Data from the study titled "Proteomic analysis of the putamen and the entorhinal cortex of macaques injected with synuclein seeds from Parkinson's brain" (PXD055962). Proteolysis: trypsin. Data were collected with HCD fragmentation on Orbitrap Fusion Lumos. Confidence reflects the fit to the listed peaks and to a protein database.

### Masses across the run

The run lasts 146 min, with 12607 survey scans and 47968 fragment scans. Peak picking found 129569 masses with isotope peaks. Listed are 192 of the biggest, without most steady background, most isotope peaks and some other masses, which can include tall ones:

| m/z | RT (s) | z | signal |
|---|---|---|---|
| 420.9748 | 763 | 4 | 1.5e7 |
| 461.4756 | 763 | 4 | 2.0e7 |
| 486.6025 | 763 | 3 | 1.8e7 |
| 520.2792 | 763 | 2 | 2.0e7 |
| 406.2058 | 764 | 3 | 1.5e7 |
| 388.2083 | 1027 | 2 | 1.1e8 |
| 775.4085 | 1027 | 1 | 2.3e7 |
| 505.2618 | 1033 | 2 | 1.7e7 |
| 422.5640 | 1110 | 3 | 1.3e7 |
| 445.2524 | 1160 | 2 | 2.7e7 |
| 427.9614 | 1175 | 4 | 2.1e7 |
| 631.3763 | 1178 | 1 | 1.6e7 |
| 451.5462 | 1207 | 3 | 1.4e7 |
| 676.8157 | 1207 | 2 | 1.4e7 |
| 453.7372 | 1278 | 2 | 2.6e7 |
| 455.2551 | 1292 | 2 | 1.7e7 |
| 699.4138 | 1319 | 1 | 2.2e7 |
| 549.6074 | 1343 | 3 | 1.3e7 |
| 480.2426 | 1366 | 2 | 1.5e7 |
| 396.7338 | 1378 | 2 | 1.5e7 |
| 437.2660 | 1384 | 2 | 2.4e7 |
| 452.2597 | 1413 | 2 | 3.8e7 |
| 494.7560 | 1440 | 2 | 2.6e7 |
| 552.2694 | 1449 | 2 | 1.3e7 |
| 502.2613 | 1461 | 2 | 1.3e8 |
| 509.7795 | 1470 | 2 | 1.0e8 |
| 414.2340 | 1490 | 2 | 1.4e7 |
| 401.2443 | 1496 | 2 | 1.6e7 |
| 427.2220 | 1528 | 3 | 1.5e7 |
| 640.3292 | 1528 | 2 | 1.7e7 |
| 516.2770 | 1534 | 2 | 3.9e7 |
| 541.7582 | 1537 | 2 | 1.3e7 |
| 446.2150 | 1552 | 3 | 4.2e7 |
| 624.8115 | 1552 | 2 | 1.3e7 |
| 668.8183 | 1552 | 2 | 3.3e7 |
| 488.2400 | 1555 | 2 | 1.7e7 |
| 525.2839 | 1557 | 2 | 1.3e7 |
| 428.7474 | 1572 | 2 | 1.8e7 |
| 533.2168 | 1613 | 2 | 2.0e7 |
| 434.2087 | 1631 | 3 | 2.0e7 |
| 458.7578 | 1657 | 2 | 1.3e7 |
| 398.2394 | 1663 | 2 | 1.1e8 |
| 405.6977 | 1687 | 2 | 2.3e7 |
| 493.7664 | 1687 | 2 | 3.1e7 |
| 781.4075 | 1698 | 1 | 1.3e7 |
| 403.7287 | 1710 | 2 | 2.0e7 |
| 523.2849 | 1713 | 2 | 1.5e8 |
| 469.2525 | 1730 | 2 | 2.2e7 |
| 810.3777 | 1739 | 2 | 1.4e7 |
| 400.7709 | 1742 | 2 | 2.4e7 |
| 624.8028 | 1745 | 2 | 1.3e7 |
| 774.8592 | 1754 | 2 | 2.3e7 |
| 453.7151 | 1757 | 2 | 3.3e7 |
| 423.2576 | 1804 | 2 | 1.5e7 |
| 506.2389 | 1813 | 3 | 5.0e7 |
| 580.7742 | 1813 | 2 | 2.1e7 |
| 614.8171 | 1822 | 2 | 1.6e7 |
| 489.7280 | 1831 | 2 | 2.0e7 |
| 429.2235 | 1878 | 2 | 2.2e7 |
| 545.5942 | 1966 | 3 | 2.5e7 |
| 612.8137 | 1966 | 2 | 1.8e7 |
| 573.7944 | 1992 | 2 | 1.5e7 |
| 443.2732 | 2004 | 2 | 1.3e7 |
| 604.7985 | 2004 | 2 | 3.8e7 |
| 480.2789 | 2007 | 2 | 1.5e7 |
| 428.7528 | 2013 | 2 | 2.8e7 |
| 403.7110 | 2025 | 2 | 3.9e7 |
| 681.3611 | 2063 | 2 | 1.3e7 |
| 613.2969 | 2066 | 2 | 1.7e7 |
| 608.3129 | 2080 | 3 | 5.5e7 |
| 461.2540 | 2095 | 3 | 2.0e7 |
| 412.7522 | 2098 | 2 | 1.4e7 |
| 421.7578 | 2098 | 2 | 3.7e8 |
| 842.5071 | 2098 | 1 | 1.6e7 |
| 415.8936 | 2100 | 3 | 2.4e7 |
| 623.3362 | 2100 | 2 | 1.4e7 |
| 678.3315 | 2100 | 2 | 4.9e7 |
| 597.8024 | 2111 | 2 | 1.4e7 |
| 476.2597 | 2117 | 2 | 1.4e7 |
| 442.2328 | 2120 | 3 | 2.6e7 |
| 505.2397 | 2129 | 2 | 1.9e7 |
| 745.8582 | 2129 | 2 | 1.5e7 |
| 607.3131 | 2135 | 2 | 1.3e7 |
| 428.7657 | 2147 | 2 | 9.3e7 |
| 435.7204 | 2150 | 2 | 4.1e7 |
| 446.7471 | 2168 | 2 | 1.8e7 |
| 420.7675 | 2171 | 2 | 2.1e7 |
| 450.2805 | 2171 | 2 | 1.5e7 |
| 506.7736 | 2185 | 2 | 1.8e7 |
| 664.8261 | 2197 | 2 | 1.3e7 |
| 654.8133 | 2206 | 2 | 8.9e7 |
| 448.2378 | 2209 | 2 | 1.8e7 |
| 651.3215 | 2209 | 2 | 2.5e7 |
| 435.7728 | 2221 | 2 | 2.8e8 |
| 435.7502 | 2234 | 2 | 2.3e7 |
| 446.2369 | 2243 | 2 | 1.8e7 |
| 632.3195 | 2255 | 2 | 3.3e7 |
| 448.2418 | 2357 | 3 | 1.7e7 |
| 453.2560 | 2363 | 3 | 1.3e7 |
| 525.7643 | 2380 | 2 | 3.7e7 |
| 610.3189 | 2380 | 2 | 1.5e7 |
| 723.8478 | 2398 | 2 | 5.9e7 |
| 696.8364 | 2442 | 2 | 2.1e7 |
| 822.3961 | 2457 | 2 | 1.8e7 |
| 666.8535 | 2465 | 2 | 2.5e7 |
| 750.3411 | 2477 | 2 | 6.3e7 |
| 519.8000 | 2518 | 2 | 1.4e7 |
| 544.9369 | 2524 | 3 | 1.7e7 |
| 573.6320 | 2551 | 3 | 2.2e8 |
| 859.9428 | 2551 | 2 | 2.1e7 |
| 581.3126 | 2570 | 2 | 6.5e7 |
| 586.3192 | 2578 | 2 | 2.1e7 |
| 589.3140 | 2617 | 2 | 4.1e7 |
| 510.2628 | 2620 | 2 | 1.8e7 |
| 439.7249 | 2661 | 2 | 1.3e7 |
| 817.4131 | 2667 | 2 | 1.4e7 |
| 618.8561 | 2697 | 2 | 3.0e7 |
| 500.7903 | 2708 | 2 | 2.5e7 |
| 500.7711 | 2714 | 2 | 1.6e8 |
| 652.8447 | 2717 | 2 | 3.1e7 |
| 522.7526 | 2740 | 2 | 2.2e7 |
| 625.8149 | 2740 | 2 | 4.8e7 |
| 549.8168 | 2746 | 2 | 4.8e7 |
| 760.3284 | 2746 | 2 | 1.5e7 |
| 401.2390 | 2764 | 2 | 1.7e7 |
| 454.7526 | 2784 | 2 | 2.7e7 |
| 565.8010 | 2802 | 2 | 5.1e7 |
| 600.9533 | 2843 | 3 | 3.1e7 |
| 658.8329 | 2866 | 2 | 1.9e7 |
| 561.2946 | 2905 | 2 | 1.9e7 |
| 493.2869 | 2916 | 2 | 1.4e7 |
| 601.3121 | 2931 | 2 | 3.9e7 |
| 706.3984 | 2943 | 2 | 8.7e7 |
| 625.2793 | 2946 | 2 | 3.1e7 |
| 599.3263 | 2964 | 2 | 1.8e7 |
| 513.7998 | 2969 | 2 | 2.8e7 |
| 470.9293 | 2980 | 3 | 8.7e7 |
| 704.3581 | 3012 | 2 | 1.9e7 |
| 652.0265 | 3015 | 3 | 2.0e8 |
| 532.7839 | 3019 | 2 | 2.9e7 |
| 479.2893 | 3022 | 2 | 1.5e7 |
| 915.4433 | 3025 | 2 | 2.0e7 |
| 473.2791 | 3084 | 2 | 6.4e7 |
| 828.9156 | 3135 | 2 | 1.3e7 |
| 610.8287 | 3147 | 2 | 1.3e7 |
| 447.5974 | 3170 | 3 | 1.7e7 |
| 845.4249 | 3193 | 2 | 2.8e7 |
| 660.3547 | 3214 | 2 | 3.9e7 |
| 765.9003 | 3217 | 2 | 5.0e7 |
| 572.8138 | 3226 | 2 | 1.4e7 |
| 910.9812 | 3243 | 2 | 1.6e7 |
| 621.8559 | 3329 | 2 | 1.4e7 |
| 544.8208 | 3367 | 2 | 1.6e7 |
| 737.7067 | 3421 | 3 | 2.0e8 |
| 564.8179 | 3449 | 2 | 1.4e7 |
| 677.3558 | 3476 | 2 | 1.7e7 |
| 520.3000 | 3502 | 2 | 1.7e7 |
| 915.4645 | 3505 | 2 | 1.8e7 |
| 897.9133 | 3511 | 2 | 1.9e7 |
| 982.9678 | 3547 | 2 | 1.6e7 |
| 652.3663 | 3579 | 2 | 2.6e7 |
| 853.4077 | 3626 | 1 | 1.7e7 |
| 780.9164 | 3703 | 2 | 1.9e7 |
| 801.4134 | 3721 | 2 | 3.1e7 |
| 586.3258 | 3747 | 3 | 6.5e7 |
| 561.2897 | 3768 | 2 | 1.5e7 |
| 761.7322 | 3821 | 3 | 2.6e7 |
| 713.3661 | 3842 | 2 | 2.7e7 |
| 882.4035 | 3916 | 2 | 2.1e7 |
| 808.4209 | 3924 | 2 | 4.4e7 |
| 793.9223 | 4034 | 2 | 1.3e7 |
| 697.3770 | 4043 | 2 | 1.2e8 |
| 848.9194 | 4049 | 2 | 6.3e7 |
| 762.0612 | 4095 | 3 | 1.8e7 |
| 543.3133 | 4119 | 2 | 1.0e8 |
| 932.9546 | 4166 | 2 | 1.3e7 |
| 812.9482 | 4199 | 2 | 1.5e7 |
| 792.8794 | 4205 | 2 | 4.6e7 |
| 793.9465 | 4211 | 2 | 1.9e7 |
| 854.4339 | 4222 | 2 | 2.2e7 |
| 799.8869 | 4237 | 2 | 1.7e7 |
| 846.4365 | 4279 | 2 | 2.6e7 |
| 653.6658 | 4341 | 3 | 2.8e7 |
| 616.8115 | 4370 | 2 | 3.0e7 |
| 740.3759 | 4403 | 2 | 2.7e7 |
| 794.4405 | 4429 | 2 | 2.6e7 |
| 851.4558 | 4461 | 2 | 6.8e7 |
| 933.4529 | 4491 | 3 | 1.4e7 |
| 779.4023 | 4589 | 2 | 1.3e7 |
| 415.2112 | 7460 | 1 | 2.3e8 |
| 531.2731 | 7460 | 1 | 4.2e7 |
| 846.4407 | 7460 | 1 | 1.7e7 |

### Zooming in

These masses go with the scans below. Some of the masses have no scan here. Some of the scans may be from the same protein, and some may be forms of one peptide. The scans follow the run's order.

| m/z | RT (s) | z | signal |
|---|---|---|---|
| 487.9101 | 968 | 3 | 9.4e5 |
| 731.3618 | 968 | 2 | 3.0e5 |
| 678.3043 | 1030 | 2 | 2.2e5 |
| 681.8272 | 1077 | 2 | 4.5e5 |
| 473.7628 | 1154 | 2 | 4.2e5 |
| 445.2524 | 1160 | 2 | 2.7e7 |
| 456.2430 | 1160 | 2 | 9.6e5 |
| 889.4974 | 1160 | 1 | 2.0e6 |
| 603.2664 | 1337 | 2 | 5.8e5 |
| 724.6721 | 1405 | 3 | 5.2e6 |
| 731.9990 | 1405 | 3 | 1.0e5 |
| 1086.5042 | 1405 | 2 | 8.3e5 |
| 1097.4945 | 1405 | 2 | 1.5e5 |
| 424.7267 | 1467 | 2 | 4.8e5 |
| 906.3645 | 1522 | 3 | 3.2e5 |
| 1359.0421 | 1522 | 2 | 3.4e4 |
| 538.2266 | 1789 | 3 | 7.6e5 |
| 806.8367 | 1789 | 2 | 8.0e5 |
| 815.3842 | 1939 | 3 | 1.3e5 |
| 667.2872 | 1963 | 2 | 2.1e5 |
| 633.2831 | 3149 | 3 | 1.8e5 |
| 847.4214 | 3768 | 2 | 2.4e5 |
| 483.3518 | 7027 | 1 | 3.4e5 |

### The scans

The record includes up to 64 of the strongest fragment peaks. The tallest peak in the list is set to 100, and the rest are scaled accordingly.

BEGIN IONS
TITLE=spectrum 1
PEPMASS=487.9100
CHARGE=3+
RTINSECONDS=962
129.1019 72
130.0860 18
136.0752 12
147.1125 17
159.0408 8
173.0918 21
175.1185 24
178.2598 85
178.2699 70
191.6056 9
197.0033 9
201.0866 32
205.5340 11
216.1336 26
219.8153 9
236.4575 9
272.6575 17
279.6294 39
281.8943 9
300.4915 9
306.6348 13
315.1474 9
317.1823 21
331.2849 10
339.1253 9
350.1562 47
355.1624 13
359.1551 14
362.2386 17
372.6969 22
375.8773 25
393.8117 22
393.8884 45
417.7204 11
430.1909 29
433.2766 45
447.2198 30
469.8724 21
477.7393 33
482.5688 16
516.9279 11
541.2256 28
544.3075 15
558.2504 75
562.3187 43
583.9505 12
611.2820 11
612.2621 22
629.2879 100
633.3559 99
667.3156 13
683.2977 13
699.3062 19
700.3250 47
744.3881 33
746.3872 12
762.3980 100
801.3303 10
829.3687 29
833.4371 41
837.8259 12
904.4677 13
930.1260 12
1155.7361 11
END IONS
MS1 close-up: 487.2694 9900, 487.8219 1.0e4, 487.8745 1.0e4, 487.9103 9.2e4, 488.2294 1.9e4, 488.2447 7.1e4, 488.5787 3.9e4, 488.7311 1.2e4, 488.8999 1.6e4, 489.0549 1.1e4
Potential peptides:
- KDDAQAAEAEASKK, confident, 99%
From: Neuromodulin (GAP43, A0A8I5N5I7, Papio anubis)
Assigned peaks: 129.1019: y1-18, 130.0860: y1-17, 147.1125: y1, 173.0918: int AE-28, 201.0866: int AE, 216.1336: a2, 272.6575: y5-18^2, 279.6294: b5^2, 306.6348: b6-17^2, 315.1474: b6^2, 317.1823: y6^2, 359.1551: b3, 362.2386: y3, 372.6969: y7-18^2, 430.1909: b4, 433.2766: y4, 541.2256: b5-17, 544.3075: y5-18, 558.2504: b5, 562.3187: y5, 611.2820: b6-18, 612.2621: b6-17, 629.2879: b6, 633.3559: y6, 667.3156: y13^2, 683.2977: b7-17, 700.3250: b7, 744.3881: y7-18, 762.3980: y7, 829.3687: b8, 833.4371: y8, 904.4677: y9

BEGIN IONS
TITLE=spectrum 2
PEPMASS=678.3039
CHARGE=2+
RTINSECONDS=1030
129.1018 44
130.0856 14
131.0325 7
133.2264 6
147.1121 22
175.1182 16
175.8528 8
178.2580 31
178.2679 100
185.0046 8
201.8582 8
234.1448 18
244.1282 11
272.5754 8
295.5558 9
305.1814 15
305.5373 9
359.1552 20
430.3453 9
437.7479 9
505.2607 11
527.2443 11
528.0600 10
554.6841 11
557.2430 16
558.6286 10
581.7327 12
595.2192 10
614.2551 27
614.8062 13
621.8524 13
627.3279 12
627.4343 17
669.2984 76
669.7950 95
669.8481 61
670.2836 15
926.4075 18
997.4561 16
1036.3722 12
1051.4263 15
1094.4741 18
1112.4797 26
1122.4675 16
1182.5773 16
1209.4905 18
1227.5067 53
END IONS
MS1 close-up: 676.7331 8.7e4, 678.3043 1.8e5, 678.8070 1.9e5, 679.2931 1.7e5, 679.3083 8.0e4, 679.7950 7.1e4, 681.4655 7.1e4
Relative to scan 1, the neutral mass is about 106.11 Da lighter. Recurring here: scan 1's b3 and y1. Moved by the same mass, divided by the ion's charge: that scan's y6 to 527.2443 (y5 here), y13^2 to 614.2551 (y12^2 here).
Potential peptides:
- KDDAQAAEAEASK + a sodium ion in place of a proton (+21.982 Da) (site open), fairly confident, 90%
From: Neuromodulin (GAP43, A0A8I5N5I7, Papio anubis)
Assigned peaks: 129.1018: y1-18, 130.0856: y1-17, 147.1121: y1, 234.1448: y2, 244.1282: b2, 305.1814: y3, 359.1552: b3, 527.2443: y5, 614.2551: y12^2, 669.2984: p-18^2, 669.7950: p-17^2, 926.4075: y9, 997.4561: y10, 1051.4263: b10, 1094.4741: y11-18, 1112.4797: y11, 1122.4675: b11, 1209.4905: b12, 1227.5067: y12

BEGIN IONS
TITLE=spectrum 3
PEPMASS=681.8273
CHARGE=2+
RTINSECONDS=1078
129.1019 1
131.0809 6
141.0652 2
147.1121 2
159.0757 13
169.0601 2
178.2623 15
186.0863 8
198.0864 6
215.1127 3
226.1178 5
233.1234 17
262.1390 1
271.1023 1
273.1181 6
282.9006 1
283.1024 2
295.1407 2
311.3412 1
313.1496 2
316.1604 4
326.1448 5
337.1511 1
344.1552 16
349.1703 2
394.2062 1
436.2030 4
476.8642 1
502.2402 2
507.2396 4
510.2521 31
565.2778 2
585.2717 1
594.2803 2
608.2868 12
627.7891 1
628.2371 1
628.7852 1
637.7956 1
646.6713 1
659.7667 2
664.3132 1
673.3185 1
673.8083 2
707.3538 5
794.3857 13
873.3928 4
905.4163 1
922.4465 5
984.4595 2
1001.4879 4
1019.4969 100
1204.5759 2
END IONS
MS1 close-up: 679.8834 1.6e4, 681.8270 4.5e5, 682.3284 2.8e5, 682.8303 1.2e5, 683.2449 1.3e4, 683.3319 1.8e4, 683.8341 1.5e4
Potential peptides:
- ASGQPQSVTASSDK, confident, 99%
From: ADP-ribosylation factor GTPase-activating protein 1 (ARFGAP1, A0A2I3MLM4, Papio anubis)
Assigned peaks: 129.1019: y1-18, 131.0809: a2, 141.0652: b2-18, 147.1121: y1, 159.0757: b2, 186.0863: int GQ, 198.0864: b3-18, 226.1178: int QP, 262.1390: y2, 273.1181: int SGQ, 295.1407: int PQS-18, 313.1496: int PQS, 316.1604: a4, 326.1448: b4-18, 344.1552: b4, 349.1703: y3, 436.2030: y4, 507.2396: y5, 510.2521: y10^2, 565.2778: y11-18^2, 594.2803: y12-17^2, 608.2868: y6, 637.7956: y13-17^2, 673.3185: p-17^2, 707.3538: y7, 794.3857: y8, 905.4163: y9-17, 922.4465: y9, 1001.4879: y10-18, 1019.4969: y10, 1204.5759: y12

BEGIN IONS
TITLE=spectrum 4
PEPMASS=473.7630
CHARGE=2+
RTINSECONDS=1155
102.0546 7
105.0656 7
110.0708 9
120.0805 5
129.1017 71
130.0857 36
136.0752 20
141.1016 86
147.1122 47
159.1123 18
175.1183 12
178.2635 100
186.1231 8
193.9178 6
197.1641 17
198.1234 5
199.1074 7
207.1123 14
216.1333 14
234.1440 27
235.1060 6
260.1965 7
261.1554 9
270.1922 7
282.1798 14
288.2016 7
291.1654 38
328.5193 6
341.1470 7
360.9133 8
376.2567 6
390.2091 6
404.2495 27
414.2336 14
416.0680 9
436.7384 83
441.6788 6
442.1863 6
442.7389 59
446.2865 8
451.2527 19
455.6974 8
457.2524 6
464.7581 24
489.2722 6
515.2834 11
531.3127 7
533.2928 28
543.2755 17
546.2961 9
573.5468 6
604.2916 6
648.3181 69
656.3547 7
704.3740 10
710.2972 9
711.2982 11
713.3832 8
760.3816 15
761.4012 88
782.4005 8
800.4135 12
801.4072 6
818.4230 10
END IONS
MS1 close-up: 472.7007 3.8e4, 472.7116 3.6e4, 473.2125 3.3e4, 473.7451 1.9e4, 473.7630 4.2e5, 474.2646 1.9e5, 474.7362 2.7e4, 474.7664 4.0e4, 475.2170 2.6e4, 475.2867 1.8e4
Potential peptides:
- (cam)-KLDELGSK, tentative, 45%
- K(cam)LDELGSK, tentative, 45%
From: Claudin (CLDN11, A0A8I5NFZ2, Papio anubis)
Assigned peaks (first sequence): 102.0546: imm E, 129.1017: y1-18, 130.0857: y1-17, 147.1122: y1, 186.1231: b1, 216.1333: y2-18, 234.1440: y2, 282.1798: b2-17, 291.1654: y3, 404.2495: y4, 414.2336: b3, 464.7581: p-18^2, 515.2834: y5-18, 533.2928: y5, 543.2755: b4, 648.3181: y6, 656.3547: b5, 713.3832: b6, 761.4012: y7, 782.4005: b7-18, 800.4135: b7

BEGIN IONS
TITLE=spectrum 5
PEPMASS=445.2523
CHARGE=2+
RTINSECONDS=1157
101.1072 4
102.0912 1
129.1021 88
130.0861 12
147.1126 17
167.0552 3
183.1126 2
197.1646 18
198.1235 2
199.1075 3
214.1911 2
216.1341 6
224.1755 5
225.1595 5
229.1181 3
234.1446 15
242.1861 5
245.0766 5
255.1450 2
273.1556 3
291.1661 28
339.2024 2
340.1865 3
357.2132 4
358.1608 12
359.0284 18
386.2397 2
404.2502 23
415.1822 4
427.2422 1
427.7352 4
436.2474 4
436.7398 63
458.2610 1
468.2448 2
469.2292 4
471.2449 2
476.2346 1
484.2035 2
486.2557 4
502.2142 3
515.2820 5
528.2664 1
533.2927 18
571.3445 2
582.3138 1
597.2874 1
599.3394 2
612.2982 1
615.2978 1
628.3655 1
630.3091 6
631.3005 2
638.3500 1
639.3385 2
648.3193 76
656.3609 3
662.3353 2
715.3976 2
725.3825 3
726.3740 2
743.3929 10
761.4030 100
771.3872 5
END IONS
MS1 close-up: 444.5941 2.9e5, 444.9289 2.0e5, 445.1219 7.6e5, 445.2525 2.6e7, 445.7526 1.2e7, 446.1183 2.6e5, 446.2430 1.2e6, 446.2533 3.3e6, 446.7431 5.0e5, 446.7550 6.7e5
Potential peptides:
- KLDELGSK, confident, 99%
From: Claudin (CLDN11, A0A8I5NFZ2, Papio anubis)
Assigned peaks: 101.1072: a1, 129.1021: y1-18, 130.0861: y1-17, 147.1126: y1, 214.1911: a2, 216.1341: y2-18, 224.1755: b2-18, 225.1595: b2-17, 229.1181: int LD, 234.1446: y2, 242.1861: b2, 245.0766: int DE, 273.1556: y3-18, 291.1661: y3, 339.2024: b3-18, 340.1865: b3-17, 357.2132: b3, 358.1608: int LDE, 386.2397: y4-18, 404.2502: y4, 415.1822: int DELG, 436.2474: p-18^2, 436.7398: p-17^2, 458.2610: a4, 468.2448: b4-18, 469.2292: b4-17, 471.2449: int LDEL, 486.2557: b4, 515.2820: y5-18, 533.2927: y5, 571.3445: a5, 582.3138: b5-17, 599.3394: b5, 628.3655: a6, 630.3091: y6-18, 638.3500: b6-18, 639.3385: b6-17, 648.3193: y6, 656.3609: b6, 715.3976: a7, 725.3825: b7-18, 743.3929: b7, 761.4030: y7

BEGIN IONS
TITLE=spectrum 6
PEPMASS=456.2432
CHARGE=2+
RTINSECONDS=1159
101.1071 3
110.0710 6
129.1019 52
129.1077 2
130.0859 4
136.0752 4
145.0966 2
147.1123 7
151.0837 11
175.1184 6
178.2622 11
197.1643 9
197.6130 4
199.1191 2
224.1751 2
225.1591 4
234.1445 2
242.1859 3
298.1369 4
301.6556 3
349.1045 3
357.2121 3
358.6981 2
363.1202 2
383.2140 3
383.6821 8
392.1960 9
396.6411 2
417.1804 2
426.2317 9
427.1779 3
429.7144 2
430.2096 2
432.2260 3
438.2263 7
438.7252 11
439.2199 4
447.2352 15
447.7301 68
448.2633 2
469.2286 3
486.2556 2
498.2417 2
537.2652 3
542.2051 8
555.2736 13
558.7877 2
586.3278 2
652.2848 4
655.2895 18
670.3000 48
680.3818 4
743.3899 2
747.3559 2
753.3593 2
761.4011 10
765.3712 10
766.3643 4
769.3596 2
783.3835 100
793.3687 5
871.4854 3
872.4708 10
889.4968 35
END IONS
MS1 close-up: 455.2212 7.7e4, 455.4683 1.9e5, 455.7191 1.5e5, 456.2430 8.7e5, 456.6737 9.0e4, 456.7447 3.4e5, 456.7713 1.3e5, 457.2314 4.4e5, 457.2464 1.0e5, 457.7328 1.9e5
Potential peptides: none found

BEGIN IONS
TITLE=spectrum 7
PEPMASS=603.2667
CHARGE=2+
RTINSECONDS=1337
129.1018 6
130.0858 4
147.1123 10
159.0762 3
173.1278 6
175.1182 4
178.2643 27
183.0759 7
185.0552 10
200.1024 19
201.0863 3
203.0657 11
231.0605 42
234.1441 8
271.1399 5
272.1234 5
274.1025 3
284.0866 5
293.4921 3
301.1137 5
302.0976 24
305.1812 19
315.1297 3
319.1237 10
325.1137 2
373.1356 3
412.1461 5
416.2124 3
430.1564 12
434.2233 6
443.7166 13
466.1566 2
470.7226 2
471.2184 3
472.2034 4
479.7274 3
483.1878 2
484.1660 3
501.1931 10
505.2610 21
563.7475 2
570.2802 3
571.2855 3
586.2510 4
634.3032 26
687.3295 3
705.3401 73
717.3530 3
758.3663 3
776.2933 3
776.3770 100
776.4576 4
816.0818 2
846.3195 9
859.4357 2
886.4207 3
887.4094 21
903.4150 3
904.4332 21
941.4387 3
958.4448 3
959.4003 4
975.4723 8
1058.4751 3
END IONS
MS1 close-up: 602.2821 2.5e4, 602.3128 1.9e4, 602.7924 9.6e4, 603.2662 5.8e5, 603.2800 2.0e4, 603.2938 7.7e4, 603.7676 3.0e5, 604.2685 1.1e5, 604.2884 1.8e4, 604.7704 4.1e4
Against scan 2, this peptide measures about 150.07 Da lighter. Shared peaks include scan 2's y1, y2 and y3.
Potential peptides:
- DDAQAAEAEASK, confident, 99%
From: Neuromodulin (GAP43, A0A8I5N5I7, Papio anubis)
Assigned peaks: 129.1018: y1-18, 130.0858: y1-17, 147.1123: y1, 159.0762: int AS, 183.0759: int AE-18, 200.1024: int AQ, 201.0863: int AE, 203.0657: a2, 231.0605: b2, 234.1441: y2, 271.1399: int AQA, 272.1234: int AAE, 274.1025: a3, 284.0866: b3-18, 302.0976: b3, 305.1812: y3, 315.1297: int DAQ, 412.1461: b4-18, 416.2124: y4-18, 430.1564: b4, 434.2233: y4, 443.7166: y9-18^2, 479.7274: y10-17^2, 484.1660: b5-17, 501.1931: b5, 505.2610: y5, 634.3032: y6, 687.3295: y7-18, 705.3401: y7, 758.3663: y8-18, 776.3770: y8, 886.4207: y9-18, 887.4094: y9-17, 904.4332: y9, 958.4448: y10-17, 975.4723: y10

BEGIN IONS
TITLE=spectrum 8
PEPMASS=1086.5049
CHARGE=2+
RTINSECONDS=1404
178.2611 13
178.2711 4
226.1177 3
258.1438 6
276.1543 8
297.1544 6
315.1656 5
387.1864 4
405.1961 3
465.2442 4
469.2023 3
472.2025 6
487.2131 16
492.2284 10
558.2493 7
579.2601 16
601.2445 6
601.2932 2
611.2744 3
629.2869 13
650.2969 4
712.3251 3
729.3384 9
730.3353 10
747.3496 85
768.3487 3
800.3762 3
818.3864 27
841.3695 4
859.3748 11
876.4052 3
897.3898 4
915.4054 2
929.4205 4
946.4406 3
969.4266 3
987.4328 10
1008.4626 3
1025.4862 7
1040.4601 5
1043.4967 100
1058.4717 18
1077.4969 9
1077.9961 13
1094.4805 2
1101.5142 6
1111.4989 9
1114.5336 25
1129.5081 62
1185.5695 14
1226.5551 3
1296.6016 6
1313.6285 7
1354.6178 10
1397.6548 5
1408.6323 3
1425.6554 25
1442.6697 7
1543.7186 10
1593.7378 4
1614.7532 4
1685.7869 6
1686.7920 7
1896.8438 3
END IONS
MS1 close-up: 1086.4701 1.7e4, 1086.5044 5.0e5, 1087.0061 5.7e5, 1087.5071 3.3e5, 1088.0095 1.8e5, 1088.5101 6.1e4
Potential peptides:
- KGEGDAATEQAAPQAPASSEEK, confident, 99%
From: Neuromodulin (GAP43, A0A8I5N5I7, Papio anubis)
Assigned peaks: 226.1177: int PQ, 258.1438: y2-18, 276.1543: y2, 297.1544: b3-18, 315.1656: b3, 387.1864: y3-18, 405.1961: y3, 465.2442: int PQAPA, 469.2023: b5-18, 472.2025: int PASSE, 487.2131: b5, 492.2284: y4, 558.2493: b6, 579.2601: y5, 601.2445: int PASSEE, 601.2932: a7, 611.2744: b7-18, 629.2869: b7, 650.2969: y6, 712.3251: b8-18, 729.3384: y7-18, 730.3353: b8, 747.3496: y7, 800.3762: y8-18, 818.3864: y8, 841.3695: b9-18, 859.3748: b9, 929.4205: y19^2, 946.4406: y9, 969.4266: b10-18, 987.4328: b10, 1025.4862: y10-18, 1040.4601: b11-18, 1043.4967: y10, 1058.4717: b11, 1077.4969: p-18^2, 1077.9961: p-17^2, 1101.5142: a12, 1111.4989: b12-18, 1114.5336: y11, 1129.5081: b12, 1185.5695: y12, 1226.5551: b13, 1296.6016: y13-17, 1313.6285: y13, 1354.6178: b14, 1397.6548: a15, 1408.6323: b15-17, 1425.6554: b15, 1442.6697: y14, 1543.7186: y15, 1593.7378: b17, 1614.7532: y16, 1685.7869: y17, 1686.7920: y17 isotope, 1896.8438: b20

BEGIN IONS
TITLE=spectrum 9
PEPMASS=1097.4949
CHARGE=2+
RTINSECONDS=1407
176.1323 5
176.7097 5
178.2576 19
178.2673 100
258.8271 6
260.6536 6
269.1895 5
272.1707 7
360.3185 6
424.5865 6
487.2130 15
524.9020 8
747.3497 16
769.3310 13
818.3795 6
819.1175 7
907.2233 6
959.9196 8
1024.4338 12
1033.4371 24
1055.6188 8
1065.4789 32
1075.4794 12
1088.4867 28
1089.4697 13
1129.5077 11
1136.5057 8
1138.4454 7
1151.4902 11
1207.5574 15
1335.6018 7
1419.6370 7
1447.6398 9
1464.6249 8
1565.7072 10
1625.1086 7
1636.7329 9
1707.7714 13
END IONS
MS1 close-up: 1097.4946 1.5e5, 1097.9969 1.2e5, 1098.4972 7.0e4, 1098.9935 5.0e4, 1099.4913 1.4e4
Against scan 8, the neutral mass is about 21.98 Da heavier. Recurring here: scan 8's b5 and b12. Moved by the same mass: that scan's y7 to 769.3310, y10 to 1065.4789, y11 to 1136.5057, y12 to 1207.5574, y13 to 1335.6018.
Potential peptides:
- KGEGDAATEQAAPQAPASSEEK, carrying a sodium ion in place of a proton (+21.982 Da) at an undetermined site, fairly confident, 90%
From: Neuromodulin (GAP43, A0A8I5N5I7, Papio anubis)
Assigned peaks: 487.2130: b5, 769.3310: y7, 959.9196: b20^2, 1024.4338: b21^2, 1033.4371: y21^2, 1065.4789: y10, 1088.4867: p-18^2, 1129.5077: b12, 1136.5057: y11, 1207.5574: y12, 1335.6018: y13, 1447.6398: y14-17, 1565.7072: y15, 1636.7329: y16, 1707.7714: y17

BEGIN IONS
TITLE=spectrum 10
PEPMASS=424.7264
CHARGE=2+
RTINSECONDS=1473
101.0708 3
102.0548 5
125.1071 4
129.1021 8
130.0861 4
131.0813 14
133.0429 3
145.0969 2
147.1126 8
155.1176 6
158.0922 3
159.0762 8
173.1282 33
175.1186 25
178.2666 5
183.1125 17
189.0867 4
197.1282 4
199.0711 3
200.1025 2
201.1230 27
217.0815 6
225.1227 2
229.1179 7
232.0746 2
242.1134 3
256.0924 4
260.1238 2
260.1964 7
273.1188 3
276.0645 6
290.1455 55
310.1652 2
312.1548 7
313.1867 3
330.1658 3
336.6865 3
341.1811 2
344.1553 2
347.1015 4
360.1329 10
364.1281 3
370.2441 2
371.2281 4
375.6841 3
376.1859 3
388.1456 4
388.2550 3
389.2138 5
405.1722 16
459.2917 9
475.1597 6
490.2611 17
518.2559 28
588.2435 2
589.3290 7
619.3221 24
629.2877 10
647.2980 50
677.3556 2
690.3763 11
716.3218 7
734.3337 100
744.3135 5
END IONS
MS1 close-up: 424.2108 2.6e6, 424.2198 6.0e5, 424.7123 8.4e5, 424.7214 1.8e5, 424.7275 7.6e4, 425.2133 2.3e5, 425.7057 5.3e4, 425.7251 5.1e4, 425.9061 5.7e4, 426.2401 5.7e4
Potential peptides:
- GTTLSGGQK, leaning, 65%
- GTTEATLR, doubtful, 20%
From: Mitochondrial potassium channel ATP-binding subunit (ABCB8, A0A096MWC9, Papio anubis), if the peptide is right
Assigned peaks (first sequence): 101.0708: imm Q, 129.1021: y1-18, 130.0861: y1-17, 131.0813: a2, 147.1126: y1, 159.0762: b2, 242.1134: b3-18, 260.1238: b3, 336.6865: y7-18^2, 389.2138: y4, 589.3290: y6, 690.3763: y7
Probably co-isolated: LDC(cam)AQLK [z=2] - 229.1179: b2, 260.1964: y2, 388.2550: y3, 459.2917: y4, 588.2435: b5, 619.3221: y5

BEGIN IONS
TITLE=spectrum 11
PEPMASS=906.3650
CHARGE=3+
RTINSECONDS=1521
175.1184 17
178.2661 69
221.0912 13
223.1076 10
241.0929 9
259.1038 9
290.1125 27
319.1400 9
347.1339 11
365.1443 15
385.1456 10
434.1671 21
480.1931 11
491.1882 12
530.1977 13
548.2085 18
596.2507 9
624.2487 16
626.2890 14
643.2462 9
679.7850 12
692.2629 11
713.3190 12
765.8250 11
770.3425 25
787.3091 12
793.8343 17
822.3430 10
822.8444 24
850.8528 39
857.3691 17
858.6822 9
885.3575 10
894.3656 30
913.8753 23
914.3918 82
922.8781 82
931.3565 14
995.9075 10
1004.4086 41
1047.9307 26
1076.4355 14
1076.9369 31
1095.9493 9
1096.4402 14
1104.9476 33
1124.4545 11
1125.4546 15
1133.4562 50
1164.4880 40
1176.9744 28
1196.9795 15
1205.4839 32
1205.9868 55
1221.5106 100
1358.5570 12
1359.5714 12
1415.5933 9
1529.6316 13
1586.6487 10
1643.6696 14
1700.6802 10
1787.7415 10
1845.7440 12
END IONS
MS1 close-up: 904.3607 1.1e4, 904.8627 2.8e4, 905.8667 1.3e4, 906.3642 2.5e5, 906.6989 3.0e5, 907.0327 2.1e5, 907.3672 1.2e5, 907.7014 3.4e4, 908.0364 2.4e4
Potential peptides:
- GSYGSGGGSYGSGGGGGGHGSYGSGSSSGGYR, confident, 99%
From: Keratin, type II cytoskeletal 1 (KRT1, A0A096NAU0, Papio anubis) (or a close relative)
Assigned peaks: 175.1184: y1, 221.0912: int YG, 259.1038: int GSGG, 290.1125: b3-18, 347.1339: b4-18, 365.1443: b4, 434.1671: b5-18, 491.1882: b6-18, 548.2085: b7-18, 626.2890: y6, 679.7850: y14^2, 692.2629: b9-18, 713.3190: y7, 770.3425: y8, 793.8343: y18^2, 822.3430: y19^2, 850.8528: y20^2, 857.3691: y9, 885.3575: y21-18^2, 894.3656: y21^2, 913.8753: y22-18^2, 914.3918: y10, 922.8781: y22^2, 995.9075: y23-17^2, 1004.4086: y23^2, 1047.9307: y24^2, 1076.4355: y25^2, 1076.9369: y25^2 isotope, 1095.9493: y26-18^2, 1096.4402: y26-17^2, 1104.9476: y26^2, 1124.4545: y27-18^2, 1164.4880: y12, 1176.9744: y28^2, 1196.9795: y29-17^2, 1205.4839: y29^2, 1205.9868: y29^2 isotope, 1221.5106: y13, 1358.5570: y14, 1359.5714: y14 isotope, 1415.5933: y15, 1529.6316: y17, 1586.6487: y18, 1643.6696: y19, 1700.6802: y20, 1787.7415: y21

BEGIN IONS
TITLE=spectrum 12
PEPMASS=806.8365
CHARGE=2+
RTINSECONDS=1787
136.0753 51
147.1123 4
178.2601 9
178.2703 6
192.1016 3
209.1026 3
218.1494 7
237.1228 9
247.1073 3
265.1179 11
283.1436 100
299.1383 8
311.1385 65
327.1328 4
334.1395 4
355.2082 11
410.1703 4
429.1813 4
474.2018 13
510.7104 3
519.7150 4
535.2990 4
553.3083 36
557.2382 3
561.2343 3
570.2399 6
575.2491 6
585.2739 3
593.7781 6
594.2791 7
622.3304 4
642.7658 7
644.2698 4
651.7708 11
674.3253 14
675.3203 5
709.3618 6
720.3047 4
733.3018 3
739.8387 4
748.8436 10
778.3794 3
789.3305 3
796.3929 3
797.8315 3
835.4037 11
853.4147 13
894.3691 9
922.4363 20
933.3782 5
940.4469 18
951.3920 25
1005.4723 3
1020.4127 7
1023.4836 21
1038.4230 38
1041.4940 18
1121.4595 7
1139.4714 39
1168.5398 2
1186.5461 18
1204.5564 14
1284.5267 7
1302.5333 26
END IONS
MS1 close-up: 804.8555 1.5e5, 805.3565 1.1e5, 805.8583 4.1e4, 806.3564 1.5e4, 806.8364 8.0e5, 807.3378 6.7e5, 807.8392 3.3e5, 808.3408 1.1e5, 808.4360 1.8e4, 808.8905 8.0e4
Potential peptides:
- FYYTSGSSS(ph)PTHAK, confident, 99%
From: Claudin (CLDN11, A0A8I5NFZ2, Papio anubis)
Assigned peaks: 136.0753: imm Y, 147.1123: y1, 209.1026: int HA, 218.1494: y2, 237.1228: int YT-28, 247.1073: int YT-18, 265.1179: int YT, 283.1436: a2, 299.1383: int YY-28, 311.1385: b2, 327.1328: int YY, 355.2082: y3, 474.2018: b3, 510.7104: y10-18^2, 519.7150: y10^2, 535.2990: y5-18, 553.3083: y5, 557.2382: b4-18, 561.2343: y11-18^2, 570.2399: y11^2, 575.2491: b4, 622.3304: y6-98, 642.7658: y12-18^2, 644.2698: b5-18, 651.7708: y12^2, 709.3618: y7-98, 720.3047: y6, 733.3018: y13^2, 789.3305: y7-18, 796.3929: y8-98, 797.8315: p-18^2, 853.4147: y9-98, 894.3691: y8, 933.3782: y9-18, 940.4469: y10-98, 951.3920: y9, 1020.4127: y10-18, 1038.4230: y10, 1041.4940: y11-98, 1121.4595: y11-18, 1139.4714: y11, 1204.5564: y12-98, 1284.5267: y12-18, 1302.5333: y12

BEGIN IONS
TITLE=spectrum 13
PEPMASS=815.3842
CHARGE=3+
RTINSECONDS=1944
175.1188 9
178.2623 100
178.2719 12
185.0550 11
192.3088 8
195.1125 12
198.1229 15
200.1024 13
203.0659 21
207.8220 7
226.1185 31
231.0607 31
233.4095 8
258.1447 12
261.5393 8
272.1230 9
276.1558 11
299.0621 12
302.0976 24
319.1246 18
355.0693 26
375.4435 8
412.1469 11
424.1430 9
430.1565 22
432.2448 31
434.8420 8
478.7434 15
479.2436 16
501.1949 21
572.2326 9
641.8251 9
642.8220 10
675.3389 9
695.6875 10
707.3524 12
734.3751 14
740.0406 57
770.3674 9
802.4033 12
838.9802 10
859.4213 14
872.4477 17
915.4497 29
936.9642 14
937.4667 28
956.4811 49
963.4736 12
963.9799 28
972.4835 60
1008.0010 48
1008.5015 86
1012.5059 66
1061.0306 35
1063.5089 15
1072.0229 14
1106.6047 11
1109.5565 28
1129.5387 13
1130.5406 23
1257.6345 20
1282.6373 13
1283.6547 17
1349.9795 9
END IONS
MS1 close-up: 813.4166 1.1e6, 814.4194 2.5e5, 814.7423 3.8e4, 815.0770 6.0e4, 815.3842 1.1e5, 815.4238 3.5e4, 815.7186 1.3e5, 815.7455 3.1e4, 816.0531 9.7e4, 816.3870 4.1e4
Compared with scan 7, this peptide measures about 1238.61 Da heavier. Shared peaks include scan 7's b2, b3, b4 and b5.
Potential peptides:
- DDAQAAEAEASKKDEAPVADGVEK, fairly confident, 90%
From: Neuromodulin (GAP43, A0A8I5N5I7, Papio anubis)
Assigned peaks: 203.0659: a2, 231.0607: b2, 258.1447: y2-18, 272.1230: int AAE, 276.1558: y2, 302.0976: b3, 412.1469: b4-18, 430.1565: b4, 432.2448: y4, 501.1949: b5, 572.2326: b6, 872.4477: y17^2, 936.9642: y18^2, 937.4667: y18^2 isotope, 963.4736: y19-18^2, 972.4835: y19^2, 1008.0010: y20^2, 1008.5015: y20^2 isotope, 1063.5089: y21-17^2, 1072.0229: y21^2, 1129.5387: y11, 1257.6345: y12

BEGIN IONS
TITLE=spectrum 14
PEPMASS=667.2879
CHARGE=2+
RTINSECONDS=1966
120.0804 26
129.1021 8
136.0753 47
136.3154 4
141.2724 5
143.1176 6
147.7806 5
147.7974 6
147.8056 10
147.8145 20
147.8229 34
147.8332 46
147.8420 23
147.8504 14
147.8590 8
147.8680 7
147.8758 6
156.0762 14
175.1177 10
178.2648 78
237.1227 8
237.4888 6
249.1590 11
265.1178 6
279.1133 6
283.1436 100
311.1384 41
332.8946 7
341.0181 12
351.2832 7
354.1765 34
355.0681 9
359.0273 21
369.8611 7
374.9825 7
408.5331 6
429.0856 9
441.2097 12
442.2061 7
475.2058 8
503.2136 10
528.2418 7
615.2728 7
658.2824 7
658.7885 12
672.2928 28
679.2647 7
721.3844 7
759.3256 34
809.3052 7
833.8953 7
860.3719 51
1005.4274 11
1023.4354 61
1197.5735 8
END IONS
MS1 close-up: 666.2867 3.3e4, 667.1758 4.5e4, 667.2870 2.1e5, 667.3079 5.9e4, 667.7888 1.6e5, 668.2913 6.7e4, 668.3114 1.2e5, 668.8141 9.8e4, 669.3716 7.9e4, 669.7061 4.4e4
Against scan 12, the neutral mass is about 279.10 Da lighter. Shared peaks include that scan's b2. Moved by the same mass: that scan's y6 to 441.2097 (y4 here), y8 to 615.2728 (y6 here), y9 to 672.2928 (y7 here), y10 to 759.3256 (y8 here), y11 to 860.3719 (y9 here).
Potential peptides:
- FYYTSGSSSPTH, confident, 99%
From: Claudin (CLDN11, A0A8I5NFZ2, Papio anubis)
Assigned peaks: 120.0804: imm F, 136.0753: imm Y, 156.0762: y1, 237.1227: int YT-28, 265.1178: int YT, 283.1436: a2, 311.1384: b2, 354.1765: y3, 441.2097: y4, 503.2136: y10-18^2, 528.2418: y5, 615.2728: y6, 658.2824: p-18^2, 672.2928: y7, 759.3256: y8, 860.3719: y9, 1005.4274: y10-18, 1023.4354: y10

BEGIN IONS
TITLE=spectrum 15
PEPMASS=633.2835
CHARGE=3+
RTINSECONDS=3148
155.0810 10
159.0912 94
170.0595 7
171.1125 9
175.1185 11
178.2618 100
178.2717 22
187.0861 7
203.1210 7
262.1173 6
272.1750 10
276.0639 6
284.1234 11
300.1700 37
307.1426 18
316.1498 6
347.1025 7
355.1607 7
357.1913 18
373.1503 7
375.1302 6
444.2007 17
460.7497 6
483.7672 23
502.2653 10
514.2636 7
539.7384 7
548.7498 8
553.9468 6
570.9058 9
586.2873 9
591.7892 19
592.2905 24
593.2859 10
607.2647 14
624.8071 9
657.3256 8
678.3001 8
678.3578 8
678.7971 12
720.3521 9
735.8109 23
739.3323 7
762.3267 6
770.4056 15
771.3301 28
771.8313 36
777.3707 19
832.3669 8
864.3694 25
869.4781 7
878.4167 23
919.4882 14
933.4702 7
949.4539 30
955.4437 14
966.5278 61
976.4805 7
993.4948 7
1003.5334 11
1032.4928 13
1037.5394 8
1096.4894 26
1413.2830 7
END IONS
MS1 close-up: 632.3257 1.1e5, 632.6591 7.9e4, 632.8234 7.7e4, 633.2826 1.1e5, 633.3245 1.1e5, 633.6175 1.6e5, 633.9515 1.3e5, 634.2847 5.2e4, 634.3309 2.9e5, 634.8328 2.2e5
Potential peptides:
- GLWADC(cam)VM(ox)ATGLYHC(cam)K, confident, 99%
From: Claudin (CLDN11, A0A8I5NFZ2, Papio anubis)
Assigned peaks: 159.0912: imm W, 171.1125: b2, 307.1426: y2, 347.1025: int ADC(cam), 357.1913: b3, 373.1503: int WAD, 375.1302: int DC(cam)V, 444.2007: y3, 539.7384: y9-18^2, 548.7498: y9^2, 607.2647: y4, 678.3001: y11^2, 678.7971: y11^2 isotope, 720.3521: y5, 735.8109: y12^2, 739.3323: y13-64^2, 762.3267: y13-18^2, 771.3301: y13^2, 771.8313: y13^2 isotope, 777.3707: y6, 832.3669: y14-64^2, 864.3694: y14^2, 878.4167: y7, 949.4539: y8, 1032.4928: y9-64, 1096.4894: y9

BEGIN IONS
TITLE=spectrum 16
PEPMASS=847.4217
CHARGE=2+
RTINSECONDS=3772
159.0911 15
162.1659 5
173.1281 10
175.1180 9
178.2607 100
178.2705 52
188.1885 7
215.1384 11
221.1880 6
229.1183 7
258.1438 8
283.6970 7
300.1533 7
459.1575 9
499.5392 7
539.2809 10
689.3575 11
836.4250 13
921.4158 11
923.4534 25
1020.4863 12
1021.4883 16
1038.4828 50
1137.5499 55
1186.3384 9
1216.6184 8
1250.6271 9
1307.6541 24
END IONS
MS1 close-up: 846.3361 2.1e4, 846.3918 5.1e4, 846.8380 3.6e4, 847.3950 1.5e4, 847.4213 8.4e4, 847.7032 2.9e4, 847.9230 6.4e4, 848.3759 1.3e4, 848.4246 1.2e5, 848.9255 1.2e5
Potential peptides:
- VGTEGLVDSFSQGLER, confident, 99%
From: Protein phosphatase 6 regulatory subunit 2 (PPP6R2, A0A2I3NCV9, Papio anubis)
Assigned peaks: 175.1180: y1, 258.1438: b3, 300.1533: int EGL, 539.2809: b6-18, 689.3575: y6, 836.4250: y7, 923.4534: y8, 1038.4828: y9, 1137.5499: y10, 1250.6271: y11, 1307.6541: y12

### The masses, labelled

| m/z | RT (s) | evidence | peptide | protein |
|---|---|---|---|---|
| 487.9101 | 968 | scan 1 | KDDAQAAEAEASKK | GAP43 |
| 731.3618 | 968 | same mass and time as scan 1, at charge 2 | KDDAQAAEAEASKK | GAP43 |
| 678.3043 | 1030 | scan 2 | KDDAQAAEAEASK, carrying a sodium ion in place of a proton (+21.982 Da) at an undetermined site | GAP43 |
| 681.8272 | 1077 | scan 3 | ASGQPQSVTASSDK | ARFGAP1 |
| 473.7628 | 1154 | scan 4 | (cam)-KLDELGSK (site uncertain) | CLDN11 |
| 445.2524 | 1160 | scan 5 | KLDELGSK | CLDN11 |
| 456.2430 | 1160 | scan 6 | unknown | - |
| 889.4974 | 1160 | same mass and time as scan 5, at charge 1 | KLDELGSK | CLDN11 |
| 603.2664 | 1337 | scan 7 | DDAQAAEAEASK | GAP43 |
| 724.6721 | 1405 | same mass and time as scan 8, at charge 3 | KGEGDAATEQAAPQAPASSEEK | GAP43 |
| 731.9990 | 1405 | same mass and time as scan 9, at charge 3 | KGEGDAATEQAAPQAPASSEEK with a sodium ion in place of a proton (+21.982 Da); the site is not settled | GAP43 |
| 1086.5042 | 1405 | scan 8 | KGEGDAATEQAAPQAPASSEEK | GAP43 |
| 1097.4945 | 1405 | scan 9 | KGEGDAATEQAAPQAPASSEEK and a sodium ion in place of a proton (+21.982 Da), position not fixed by the fragments | GAP43 |
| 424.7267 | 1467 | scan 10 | GTTLSGGQK (uncertain) | ABCB8, if the peptide is right |
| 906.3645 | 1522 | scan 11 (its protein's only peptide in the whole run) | GSYGSGGGSYGSGGGGGGHGSYGSGSSSGGYR | KRT1 (or a close relative) (rests on one peptide) |
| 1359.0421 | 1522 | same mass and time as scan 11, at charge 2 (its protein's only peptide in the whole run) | GSYGSGGGSYGSGGGGGGHGSYGSGSSSGGYR | KRT1 (or a close relative) (rests on one peptide) |
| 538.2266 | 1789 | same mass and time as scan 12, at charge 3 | FYYTSGSSS(ph)PTHAK | CLDN11 |
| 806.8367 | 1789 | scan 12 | FYYTSGSSS(ph)PTHAK | CLDN11 |
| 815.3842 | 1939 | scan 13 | DDAQAAEAEASKKDEAPVADGVEK | GAP43 |
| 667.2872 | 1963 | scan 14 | FYYTSGSSSPTH | CLDN11 |
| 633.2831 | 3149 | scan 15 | GLWADC(cam)VM(ox)ATGLYHC(cam)K | CLDN11 |
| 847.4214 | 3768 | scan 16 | VGTEGLVDSFSQGLER | PPP6R2 |
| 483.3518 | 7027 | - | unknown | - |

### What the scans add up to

- Scans 1, 2, 7, 8, 9 and 13: 5 peptides of Neuromodulin (GAP43, A0A8I5N5I7, Papio anubis). These scans cover residues 91-115 and 148-169 of its 273 residues.
- Scans 4, 5, 12, 14 and 15: 4 peptides of Claudin (CLDN11, A0A8I5NFZ2, Papio anubis). These scans cover residues 43-66 and 190-203 of its 207 residues.